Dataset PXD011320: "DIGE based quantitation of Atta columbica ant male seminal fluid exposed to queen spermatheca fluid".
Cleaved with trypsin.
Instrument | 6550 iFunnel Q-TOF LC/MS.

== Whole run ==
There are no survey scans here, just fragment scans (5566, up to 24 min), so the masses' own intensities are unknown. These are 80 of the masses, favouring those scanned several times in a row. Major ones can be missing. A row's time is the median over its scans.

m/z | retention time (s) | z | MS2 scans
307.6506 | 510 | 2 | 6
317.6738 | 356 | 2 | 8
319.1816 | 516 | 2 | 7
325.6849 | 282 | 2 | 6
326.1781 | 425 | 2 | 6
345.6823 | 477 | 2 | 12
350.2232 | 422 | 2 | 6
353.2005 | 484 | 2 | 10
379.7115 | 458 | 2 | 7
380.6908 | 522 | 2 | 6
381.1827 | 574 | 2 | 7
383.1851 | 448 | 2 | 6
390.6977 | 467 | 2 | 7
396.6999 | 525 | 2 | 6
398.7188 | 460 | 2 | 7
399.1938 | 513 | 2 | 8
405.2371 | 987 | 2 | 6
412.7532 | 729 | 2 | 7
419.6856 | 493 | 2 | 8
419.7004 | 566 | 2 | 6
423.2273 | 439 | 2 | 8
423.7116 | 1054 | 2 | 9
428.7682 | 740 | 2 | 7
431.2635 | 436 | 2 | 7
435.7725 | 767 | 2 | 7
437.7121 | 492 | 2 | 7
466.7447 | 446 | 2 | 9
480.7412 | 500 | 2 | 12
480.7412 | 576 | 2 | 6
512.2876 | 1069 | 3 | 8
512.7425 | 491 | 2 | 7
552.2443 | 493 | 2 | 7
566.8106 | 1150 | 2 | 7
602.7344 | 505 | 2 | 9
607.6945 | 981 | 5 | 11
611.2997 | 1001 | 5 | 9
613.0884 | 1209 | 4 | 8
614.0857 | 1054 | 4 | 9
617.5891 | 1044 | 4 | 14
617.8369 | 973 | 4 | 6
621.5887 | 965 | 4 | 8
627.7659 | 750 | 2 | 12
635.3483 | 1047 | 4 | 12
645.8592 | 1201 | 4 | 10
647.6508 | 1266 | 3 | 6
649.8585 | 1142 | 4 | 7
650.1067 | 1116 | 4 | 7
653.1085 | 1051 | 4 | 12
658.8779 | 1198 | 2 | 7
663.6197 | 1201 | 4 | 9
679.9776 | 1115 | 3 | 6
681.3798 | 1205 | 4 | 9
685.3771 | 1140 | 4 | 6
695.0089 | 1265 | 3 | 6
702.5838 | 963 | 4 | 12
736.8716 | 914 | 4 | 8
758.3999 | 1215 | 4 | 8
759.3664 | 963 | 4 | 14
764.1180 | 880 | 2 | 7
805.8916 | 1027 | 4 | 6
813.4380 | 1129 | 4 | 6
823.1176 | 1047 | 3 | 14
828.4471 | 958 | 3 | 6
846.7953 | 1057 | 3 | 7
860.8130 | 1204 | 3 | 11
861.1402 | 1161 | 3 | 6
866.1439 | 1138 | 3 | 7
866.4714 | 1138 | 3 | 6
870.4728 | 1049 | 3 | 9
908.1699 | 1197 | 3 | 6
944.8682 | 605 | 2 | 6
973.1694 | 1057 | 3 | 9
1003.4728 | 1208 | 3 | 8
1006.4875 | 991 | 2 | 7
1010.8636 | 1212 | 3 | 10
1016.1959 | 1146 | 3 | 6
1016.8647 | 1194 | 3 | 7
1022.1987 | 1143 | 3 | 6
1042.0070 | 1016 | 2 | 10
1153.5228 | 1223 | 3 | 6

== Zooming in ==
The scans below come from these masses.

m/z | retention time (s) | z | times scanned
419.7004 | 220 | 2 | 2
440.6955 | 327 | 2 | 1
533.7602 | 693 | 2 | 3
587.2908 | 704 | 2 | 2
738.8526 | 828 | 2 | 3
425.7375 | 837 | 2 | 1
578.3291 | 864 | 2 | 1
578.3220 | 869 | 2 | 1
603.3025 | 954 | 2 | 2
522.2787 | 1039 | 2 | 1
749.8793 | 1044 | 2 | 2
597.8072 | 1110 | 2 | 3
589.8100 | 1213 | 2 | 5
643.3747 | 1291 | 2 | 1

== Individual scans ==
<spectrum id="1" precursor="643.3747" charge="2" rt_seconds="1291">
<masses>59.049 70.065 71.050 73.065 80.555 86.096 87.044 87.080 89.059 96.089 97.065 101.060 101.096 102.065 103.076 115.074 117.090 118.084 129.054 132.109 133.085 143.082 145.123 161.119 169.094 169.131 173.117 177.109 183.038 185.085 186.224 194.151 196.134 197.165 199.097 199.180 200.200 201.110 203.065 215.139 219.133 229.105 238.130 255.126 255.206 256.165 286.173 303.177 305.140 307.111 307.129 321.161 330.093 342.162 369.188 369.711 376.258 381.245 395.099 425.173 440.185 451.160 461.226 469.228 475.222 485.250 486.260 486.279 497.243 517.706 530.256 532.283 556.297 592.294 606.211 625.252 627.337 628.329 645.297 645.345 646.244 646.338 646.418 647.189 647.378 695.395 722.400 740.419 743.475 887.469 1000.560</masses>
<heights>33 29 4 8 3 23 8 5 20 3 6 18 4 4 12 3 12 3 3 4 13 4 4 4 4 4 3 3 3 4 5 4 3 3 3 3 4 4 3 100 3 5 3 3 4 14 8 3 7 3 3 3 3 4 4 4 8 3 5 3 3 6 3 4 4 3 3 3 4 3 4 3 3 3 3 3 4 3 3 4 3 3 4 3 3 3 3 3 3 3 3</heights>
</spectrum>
Fragment ions:
118.084: y1
215.139: y2
286.173: y3
143.082: b2
256.165: b3
627.337: b6
740.419: b7
1000.560: b9
381.245: y4-H2O
722.400: b7-H2O
70.065: imm. P
86.096: imm. L/I
Leading candidate: AALLEELFLAPV - almost certain, 99%

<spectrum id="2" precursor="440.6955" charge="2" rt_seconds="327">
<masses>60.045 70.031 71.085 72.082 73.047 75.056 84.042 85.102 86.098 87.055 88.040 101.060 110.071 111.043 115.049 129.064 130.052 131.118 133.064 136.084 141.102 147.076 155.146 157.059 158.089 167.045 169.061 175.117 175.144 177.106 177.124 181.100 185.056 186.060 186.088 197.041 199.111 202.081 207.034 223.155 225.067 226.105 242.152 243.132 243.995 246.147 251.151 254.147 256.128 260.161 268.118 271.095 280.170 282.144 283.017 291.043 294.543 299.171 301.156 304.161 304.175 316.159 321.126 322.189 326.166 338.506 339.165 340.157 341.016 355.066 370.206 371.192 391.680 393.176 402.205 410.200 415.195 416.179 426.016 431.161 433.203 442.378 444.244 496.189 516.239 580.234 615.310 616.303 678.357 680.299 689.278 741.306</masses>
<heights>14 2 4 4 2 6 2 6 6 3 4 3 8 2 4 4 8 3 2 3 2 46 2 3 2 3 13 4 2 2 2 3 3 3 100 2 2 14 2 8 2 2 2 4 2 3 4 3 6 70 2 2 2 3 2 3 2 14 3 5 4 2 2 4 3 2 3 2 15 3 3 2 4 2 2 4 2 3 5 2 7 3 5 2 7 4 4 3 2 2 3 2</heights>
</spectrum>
Fragment ions:
175.117: y1
304.161: y2
433.203: y3
580.234: y4
340.157: y5 2+
202.081: b2
301.156: b3
415.195: y3-H2O
416.179: y3-NH3
516.239: y4-CH4SO
615.310: y5-CH4SO
185.056: b2-NH3
431.161: b4-NH3
60.045: a1
72.082: imm. V
87.055: imm. N
Leading candidate: SNVM[Oxidation]EER - more likely than not, 70%

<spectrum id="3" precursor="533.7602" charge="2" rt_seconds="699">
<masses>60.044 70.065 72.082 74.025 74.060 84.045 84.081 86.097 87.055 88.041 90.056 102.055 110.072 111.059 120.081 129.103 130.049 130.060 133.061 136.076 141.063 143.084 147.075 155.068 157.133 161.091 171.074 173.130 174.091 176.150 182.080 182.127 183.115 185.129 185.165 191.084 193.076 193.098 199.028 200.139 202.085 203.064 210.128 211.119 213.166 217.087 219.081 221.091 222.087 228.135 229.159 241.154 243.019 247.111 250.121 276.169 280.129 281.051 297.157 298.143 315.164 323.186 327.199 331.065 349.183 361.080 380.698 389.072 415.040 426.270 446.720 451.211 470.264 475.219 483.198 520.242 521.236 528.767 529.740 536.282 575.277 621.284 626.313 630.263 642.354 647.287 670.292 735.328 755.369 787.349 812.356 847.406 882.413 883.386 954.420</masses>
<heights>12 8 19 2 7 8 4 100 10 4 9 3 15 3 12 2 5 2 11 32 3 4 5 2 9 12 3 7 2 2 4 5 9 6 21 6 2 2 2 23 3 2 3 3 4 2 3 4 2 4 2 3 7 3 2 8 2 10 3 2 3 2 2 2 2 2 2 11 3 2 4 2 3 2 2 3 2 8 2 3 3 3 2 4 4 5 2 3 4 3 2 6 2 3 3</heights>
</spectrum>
Fragment ions:
276.169: y2
520.242: y4
621.284: y5
735.328: y6
185.129: b2
157.133: a2
74.060: imm. T
84.045: imm. E-H2O
86.097: imm. L/I
87.055: imm. N
88.041: imm. D
102.055: imm. E
120.081: imm. F
Leading candidate: IAFNTEDTR - about even, 55%

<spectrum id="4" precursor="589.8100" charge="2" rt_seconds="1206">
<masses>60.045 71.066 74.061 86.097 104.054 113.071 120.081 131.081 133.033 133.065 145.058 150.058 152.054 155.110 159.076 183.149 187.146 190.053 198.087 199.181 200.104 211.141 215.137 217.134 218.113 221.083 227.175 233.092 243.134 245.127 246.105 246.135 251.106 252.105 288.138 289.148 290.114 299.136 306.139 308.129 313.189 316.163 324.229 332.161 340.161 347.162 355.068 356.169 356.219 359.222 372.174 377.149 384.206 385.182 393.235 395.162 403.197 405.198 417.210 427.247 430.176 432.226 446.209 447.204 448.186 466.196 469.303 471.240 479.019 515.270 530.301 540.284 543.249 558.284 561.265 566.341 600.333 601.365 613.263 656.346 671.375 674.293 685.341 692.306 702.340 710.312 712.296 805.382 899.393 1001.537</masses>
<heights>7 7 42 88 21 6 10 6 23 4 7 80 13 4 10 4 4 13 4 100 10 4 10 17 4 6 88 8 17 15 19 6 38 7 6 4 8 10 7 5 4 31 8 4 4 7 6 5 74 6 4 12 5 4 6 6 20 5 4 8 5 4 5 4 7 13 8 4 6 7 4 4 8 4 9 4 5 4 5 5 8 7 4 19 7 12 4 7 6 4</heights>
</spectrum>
Fragment ions:
150.058: y1
251.106: y2
308.129: y3
395.162: y4
466.196: y5
613.263: y6
710.312: y7
227.175: b2
356.219: b3
469.303: b4
233.092: y2-H2O
290.114: y3-H2O
377.149: y4-H2O
448.186: y5-H2O
692.306: y7-H2O
805.382: y8-H2O
199.181: a2
131.081: internal AS-CO
159.076: internal AS
215.137: internal LE-CO
217.134: internal PF-CO
243.134: internal LE
245.127: internal PF
316.163: internal PFA
403.197: internal PFAS
561.265: internal PFASGT
60.045: imm. S
74.061: imm. T
86.097: imm. L/I
104.054: imm. M
120.081: imm. F
Leading candidate: ILELPFASGTM - almost certain, 99%

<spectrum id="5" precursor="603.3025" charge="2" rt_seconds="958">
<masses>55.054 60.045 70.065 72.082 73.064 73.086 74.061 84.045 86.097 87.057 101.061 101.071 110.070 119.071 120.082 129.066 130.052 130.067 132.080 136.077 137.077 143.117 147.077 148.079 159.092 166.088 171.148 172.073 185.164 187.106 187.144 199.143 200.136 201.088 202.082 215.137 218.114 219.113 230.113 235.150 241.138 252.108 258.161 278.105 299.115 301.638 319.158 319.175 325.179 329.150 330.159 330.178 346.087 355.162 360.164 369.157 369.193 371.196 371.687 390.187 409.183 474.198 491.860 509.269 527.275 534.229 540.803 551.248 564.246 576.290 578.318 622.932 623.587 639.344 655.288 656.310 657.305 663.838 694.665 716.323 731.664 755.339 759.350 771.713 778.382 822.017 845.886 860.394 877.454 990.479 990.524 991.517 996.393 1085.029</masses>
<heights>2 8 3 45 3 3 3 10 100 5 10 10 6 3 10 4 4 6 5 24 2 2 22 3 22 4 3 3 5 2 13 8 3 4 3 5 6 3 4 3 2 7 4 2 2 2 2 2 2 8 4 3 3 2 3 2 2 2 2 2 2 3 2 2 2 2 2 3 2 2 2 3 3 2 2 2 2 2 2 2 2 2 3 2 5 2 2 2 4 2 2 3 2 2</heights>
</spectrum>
Fragment ions:
166.088: y1
329.150: y2
252.108: b2
564.246: b5
778.382: b7
877.454: b8
187.144: internal TI-CO
215.137: internal TI
70.065: imm. P
72.082: imm. V
74.061: imm. T
86.097: imm. L/I
110.070: imm. H
120.082: imm. F
136.077: imm. Y
73.086: imm. V isotope
Leading candidate: HNPTNTIVYF - less likely, 30%

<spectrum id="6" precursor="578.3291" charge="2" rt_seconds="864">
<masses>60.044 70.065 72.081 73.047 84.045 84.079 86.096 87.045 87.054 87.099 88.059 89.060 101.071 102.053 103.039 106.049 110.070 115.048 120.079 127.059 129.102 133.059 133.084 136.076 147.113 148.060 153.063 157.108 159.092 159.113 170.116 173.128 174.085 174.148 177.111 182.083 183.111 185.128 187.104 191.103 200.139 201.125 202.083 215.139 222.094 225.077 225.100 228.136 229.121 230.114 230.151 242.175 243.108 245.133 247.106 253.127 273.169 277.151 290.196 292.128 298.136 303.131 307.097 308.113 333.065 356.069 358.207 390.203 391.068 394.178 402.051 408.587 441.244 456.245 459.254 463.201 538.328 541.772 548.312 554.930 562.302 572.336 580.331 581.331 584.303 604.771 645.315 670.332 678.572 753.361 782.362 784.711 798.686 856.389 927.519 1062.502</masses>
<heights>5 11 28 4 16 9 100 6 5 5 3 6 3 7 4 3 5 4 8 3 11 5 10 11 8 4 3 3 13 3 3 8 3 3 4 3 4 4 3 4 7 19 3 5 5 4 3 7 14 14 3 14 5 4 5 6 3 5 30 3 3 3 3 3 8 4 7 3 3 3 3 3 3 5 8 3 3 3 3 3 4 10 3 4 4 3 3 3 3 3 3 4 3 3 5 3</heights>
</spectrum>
Fragment ions:
133.059: y1
230.114: y2
358.207: y3
459.254: y4
572.336: y5
927.519: y8
229.121: b2
456.245: b4
584.303: b5
441.244: y4-H2O
201.125: a2
70.065: imm. P
84.045: imm. Q-NH3
84.079: imm. K-NH3
86.096: imm. L/I
87.054: imm. N
101.071: imm. Q
87.099: imm. L/I isotope
Leading candidate: DILNQITKPN - more likely than not, 70%

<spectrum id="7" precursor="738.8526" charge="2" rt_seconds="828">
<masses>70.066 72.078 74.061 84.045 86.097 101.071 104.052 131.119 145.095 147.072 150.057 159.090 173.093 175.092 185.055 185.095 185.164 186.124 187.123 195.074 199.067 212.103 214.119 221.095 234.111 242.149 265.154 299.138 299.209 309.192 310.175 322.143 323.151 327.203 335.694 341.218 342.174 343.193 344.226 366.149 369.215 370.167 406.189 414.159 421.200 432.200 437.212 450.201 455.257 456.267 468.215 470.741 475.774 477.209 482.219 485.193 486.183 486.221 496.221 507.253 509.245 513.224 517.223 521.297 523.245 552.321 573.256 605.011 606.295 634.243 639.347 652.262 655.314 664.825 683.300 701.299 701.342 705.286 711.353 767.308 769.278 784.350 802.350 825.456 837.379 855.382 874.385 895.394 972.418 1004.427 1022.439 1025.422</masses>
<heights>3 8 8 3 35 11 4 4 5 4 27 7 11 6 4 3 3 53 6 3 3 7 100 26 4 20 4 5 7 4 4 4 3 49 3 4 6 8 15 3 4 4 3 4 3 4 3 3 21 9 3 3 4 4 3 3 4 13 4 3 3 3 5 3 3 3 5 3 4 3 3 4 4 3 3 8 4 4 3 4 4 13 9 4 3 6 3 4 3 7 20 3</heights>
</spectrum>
Fragment ions:
150.057: y1
221.095: y2
322.143: y3
450.201: y4
652.262: y6
1022.439: y10
214.119: b2
327.203: b3
455.257: b4
552.321: b5
639.347: b6
825.456: b8
634.243: y6-H2O
1004.427: y10-H2O
309.192: b3-H2O
310.175: b3-NH3
186.124: a2
299.209: a3
173.093: internal TA
242.149: internal LQ
341.218: internal VLQ
486.221: internal PSSVD
70.066: imm. P
72.078: imm. V
74.061: imm. T
84.045: imm. Q-NH3
86.097: imm. L/I
101.071: imm. Q
104.052: imm. M
Leading candidate: NVLQPSSVDSQTAM - almost certain, 99%

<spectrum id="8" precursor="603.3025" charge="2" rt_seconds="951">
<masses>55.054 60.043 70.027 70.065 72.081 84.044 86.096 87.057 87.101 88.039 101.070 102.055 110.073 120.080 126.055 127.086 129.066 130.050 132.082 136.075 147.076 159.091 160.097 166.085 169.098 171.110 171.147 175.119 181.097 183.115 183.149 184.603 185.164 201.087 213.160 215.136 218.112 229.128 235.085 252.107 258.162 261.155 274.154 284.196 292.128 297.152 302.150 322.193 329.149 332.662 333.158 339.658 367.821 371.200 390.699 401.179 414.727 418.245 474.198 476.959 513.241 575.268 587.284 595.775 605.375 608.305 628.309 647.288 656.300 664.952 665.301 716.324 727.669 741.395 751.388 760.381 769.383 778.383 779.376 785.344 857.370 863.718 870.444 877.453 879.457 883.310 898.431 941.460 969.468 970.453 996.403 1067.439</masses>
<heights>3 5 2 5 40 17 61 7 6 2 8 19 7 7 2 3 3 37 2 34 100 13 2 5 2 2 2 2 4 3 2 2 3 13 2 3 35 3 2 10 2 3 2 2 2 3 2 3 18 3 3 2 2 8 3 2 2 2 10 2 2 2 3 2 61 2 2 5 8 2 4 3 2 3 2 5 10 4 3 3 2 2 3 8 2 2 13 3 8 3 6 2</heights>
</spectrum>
Fragment ions:
166.085: y1
329.149: y2
252.107: b2
665.301: b6
333.158: b6 2+
778.383: b7
877.453: b8
235.085: b2-NH3
647.288: b6-H2O
760.381: b7-H2O
70.065: imm. P
72.081: imm. V
86.096: imm. L/I
110.073: imm. H
120.080: imm. F
136.075: imm. Y
87.101: imm. L/I isotope
Leading candidate: HNPTNTIVYF - about even, 55%

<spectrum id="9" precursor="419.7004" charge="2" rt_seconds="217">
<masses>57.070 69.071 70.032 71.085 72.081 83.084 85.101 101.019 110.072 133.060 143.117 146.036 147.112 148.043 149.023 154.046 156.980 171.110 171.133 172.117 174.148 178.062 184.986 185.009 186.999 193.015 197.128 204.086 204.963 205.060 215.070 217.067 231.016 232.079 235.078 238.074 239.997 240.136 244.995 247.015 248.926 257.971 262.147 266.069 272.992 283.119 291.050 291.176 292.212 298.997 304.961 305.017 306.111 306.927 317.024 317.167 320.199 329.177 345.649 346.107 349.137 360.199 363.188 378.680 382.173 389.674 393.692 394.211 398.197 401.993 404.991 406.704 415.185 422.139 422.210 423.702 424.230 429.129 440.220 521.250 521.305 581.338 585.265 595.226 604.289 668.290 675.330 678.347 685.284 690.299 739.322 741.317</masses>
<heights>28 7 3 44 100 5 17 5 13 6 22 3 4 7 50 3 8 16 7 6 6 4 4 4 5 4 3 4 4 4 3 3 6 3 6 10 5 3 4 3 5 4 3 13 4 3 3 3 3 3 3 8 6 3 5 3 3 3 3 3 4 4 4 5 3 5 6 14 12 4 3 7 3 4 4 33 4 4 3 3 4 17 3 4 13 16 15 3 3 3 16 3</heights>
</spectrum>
Fragment ions: no assignments
Leading candidate: not identified

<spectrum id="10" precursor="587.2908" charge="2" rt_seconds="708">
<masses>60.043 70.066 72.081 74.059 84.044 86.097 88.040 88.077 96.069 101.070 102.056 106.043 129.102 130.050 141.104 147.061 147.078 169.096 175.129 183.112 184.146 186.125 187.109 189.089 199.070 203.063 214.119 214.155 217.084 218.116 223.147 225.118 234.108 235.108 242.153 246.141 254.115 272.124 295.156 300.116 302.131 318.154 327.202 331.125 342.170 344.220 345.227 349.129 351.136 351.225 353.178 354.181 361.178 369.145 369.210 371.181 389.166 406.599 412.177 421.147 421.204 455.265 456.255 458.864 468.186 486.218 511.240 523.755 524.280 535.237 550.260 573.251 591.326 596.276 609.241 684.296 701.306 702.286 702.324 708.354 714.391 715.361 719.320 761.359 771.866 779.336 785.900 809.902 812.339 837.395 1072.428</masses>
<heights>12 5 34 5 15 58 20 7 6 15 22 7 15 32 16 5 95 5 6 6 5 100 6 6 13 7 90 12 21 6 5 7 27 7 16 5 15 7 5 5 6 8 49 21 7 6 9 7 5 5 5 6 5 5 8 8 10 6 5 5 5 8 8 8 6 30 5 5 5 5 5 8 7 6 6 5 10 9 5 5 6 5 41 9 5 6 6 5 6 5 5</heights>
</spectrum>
Relative to scan 7, the neutral mass is about 303.12 Da lighter. Shared peaks include scan 7's b2, b3 and b4. Moved by the same mass: scan 7's y4 to 147.078 (y1 here), y10 to 719.320 (y7 here).
Fragment ions:
147.078: y1
234.108: y2
535.237: y5
719.320: y7
214.119: b2
327.202: b3
455.265: b4
130.050: y1-NH3
217.084: y2-NH3
331.125: y3-H2O
701.306: y7-H2O
702.286: y7-NH3
186.125: a2
169.096: internal SV-H2O
187.109: internal SV
254.115: internal PSS-H2O
272.124: internal PSS
389.166: internal SSVD
486.218: internal PSSVD
573.251: internal PSSVDS
60.043: imm. S
70.066: imm. P
72.081: imm. V
84.044: imm. Q-NH3
86.097: imm. L/I
88.040: imm. D
101.070: imm. Q
Leading candidate: NVLQPSSVDSQ - almost certain, 99%

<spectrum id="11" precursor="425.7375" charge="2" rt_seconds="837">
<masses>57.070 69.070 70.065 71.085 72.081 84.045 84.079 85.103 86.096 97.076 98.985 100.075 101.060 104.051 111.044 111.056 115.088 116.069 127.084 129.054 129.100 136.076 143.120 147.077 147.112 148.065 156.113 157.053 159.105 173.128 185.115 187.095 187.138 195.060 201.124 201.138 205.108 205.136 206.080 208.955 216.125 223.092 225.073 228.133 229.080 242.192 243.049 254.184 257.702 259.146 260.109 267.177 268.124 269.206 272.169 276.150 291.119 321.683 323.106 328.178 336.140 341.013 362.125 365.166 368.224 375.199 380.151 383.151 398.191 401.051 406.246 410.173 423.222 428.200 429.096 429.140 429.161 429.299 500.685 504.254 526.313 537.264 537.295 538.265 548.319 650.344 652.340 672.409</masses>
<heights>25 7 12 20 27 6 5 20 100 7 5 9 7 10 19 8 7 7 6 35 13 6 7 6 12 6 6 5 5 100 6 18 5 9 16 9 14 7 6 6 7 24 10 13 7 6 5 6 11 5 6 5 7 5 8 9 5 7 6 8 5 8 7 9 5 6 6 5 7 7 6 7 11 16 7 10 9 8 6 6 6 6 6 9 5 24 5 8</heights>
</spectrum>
Fragment ions:
147.112: y1
276.150: y2
423.222: y3
537.264: y4
650.344: y5
201.124: b2
129.100: y1-H2O
173.128: a2
375.199: internal INF
84.045: imm. E-H2O
84.079: imm. K-NH3
86.096: imm. L/I
Leading candidate: SIINFEK - more likely than not, 70%

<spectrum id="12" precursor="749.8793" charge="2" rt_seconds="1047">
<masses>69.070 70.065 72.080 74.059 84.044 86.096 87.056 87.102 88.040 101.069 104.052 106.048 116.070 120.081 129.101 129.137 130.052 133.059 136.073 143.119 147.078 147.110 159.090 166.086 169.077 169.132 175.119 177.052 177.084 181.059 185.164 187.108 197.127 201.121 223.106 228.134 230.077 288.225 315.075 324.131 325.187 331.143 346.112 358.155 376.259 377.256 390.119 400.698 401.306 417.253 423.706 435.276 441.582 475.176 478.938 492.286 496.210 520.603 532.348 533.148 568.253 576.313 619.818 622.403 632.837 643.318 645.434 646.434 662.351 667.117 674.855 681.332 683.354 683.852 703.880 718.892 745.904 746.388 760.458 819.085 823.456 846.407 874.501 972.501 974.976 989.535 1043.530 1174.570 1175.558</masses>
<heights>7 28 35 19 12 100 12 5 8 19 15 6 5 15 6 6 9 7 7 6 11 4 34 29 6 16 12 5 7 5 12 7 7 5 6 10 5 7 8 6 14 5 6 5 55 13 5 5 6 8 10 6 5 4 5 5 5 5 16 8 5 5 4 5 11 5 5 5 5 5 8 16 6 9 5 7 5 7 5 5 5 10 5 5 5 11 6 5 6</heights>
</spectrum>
Fragment ions:
175.119: y1
435.276: y3
492.286: y4
1043.530: y8
1174.570: y9
197.127: b2
325.187: b3
169.132: a2
70.065: imm. P
72.080: imm. V
84.044: imm. Q-NH3
86.096: imm. L/I
101.069: imm. Q
104.052: imm. M
120.081: imm. F
136.073: imm. Y
Leading candidate: PVQMM[Oxidation]YQIGLFR - about even, 55%

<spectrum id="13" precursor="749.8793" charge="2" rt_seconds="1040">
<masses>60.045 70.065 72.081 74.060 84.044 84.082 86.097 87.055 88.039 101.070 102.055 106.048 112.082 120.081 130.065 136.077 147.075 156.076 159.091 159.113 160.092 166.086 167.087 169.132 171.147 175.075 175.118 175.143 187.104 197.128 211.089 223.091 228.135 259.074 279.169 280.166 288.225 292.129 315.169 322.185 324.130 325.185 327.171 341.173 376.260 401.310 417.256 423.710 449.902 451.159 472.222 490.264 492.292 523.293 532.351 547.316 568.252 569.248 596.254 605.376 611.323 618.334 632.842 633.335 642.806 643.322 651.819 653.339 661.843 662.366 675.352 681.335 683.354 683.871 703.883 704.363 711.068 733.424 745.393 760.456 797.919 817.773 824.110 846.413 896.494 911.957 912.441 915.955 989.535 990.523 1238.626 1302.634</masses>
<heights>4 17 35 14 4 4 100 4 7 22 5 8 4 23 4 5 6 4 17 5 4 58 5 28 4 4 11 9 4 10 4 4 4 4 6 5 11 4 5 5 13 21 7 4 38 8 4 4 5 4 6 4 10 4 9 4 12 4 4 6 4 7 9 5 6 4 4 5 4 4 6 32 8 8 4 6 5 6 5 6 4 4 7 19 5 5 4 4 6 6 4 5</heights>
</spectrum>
Fragment ions:
175.118: y1
322.185: y2
492.292: y4
605.376: y5
733.424: y6
896.494: y7
1302.634: y10
651.819: y10 2+
197.128: b2
325.185: b3
472.222: b4
417.256: y3-H2O
1238.626: y10-CH4SO
169.132: a2
70.065: imm. P
72.081: imm. V
84.044: imm. Q-NH3
86.097: imm. L/I
101.070: imm. Q
120.081: imm. F
136.077: imm. Y
Leading candidate: PVQM[Oxidation]MYQIGLFR - highly likely, 85%

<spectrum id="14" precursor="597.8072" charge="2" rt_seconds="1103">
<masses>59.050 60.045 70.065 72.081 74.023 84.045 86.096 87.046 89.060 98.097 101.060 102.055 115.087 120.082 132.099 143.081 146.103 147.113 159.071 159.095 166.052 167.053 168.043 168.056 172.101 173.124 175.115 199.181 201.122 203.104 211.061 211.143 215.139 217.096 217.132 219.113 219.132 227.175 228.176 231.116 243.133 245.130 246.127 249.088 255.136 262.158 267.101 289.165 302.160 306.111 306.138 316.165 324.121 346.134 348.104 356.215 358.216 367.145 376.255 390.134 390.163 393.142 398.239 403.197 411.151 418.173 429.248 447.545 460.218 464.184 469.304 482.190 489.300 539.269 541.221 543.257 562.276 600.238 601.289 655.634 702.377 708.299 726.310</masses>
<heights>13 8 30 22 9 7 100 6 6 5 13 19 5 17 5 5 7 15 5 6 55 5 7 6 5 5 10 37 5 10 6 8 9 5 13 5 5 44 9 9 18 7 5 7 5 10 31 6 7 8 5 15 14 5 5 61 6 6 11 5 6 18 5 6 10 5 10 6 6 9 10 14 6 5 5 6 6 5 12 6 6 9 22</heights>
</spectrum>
Relative to scan 4, the neutral mass is about 15.99 Da heavier. Shared peaks include scan 4's b2, b3 and b4. Moved by the same mass: scan 4's y1 to 166.052, y2 to 267.101, y3 to 324.121, y4 to 411.151, y5 to 482.190.
Fragment ions:
166.052: y1
267.101: y2
324.121: y3
411.151: y4
482.190: y5
726.310: y7
227.175: b2
356.215: b3
469.304: b4
203.104: y2-CH4SO
249.088: y2-H2O
306.111: y3-H2O
393.142: y4-H2O
464.184: y5-H2O
708.299: y7-H2O
199.181: a2
211.143: internal LP
215.139: internal LE-CO
219.113: internal FA
243.133: internal LE
316.165: internal PFA
403.197: internal PFAS
429.248: internal LPFA
460.218: internal PFASG
60.045: imm. S
70.065: imm. P
84.045: imm. E-H2O
86.096: imm. L/I
102.055: imm. E
120.082: imm. F
Leading candidate: ILELPFASGTM[Oxidation] - almost certain, 99%

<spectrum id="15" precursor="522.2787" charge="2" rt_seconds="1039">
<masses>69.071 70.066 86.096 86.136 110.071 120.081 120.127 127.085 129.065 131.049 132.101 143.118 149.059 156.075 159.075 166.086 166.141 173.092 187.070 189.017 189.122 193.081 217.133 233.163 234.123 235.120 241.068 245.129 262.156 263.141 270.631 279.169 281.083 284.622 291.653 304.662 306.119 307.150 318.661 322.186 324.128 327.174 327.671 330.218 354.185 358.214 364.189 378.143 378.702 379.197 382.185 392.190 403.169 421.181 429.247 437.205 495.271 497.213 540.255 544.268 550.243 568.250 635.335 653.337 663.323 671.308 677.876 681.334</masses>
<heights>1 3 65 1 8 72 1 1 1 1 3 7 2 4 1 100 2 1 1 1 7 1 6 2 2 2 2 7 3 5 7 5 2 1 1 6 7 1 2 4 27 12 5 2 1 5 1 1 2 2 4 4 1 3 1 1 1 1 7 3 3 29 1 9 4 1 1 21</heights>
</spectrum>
Fragment ions: no assignments
Leading candidate: not identified

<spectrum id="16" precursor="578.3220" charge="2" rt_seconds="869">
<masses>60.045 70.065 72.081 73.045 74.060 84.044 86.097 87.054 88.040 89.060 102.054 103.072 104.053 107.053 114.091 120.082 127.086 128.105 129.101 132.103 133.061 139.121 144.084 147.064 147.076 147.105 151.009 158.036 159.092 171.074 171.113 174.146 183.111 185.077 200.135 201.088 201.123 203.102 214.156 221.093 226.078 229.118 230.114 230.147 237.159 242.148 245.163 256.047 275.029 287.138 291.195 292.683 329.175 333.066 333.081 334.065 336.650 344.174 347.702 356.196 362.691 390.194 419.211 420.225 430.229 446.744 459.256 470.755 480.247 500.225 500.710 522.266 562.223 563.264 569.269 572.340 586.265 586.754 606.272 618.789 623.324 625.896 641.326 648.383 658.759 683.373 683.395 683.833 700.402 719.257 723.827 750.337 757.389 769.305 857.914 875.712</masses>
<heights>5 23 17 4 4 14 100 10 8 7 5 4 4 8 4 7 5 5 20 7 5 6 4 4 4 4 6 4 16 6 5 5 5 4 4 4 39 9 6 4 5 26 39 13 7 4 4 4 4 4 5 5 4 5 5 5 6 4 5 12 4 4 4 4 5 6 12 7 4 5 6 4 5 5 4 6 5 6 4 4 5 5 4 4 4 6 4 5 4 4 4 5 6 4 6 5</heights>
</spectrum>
Fragment ions:
133.061: y1
230.114: y2
459.256: y4
572.340: y5
700.402: y6
229.118: b2
683.373: y6-NH3
88.040: a1
201.123: a2
356.196: internal LNQ
70.065: imm. P
74.060: imm. T
84.044: imm. Q-NH3
86.097: imm. L/I
87.054: imm. N
Leading candidate: DILNQITKPN - almost certain, 99%

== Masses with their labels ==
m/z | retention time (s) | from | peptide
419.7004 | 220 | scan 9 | unassigned
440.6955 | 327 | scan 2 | SNVM[Oxidation]EER (uncertain)
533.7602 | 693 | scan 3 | IAFNTEDTR (uncertain)
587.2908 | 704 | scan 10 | NVLQPSSVDSQ
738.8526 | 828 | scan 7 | NVLQPSSVDSQTAM
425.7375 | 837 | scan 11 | SIINFEK (uncertain)
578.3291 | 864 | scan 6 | DILNQITKPN (uncertain)
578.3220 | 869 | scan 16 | DILNQITKPN
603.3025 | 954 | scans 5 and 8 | HNPTNTIVYF (uncertain)
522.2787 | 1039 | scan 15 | unassigned
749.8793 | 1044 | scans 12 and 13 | PVQM[Oxidation]MYQIGLFR
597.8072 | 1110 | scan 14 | ILELPFASGTM[Oxidation]
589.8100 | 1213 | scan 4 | ILELPFASGTM
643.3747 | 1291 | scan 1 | AALLEELFLAPV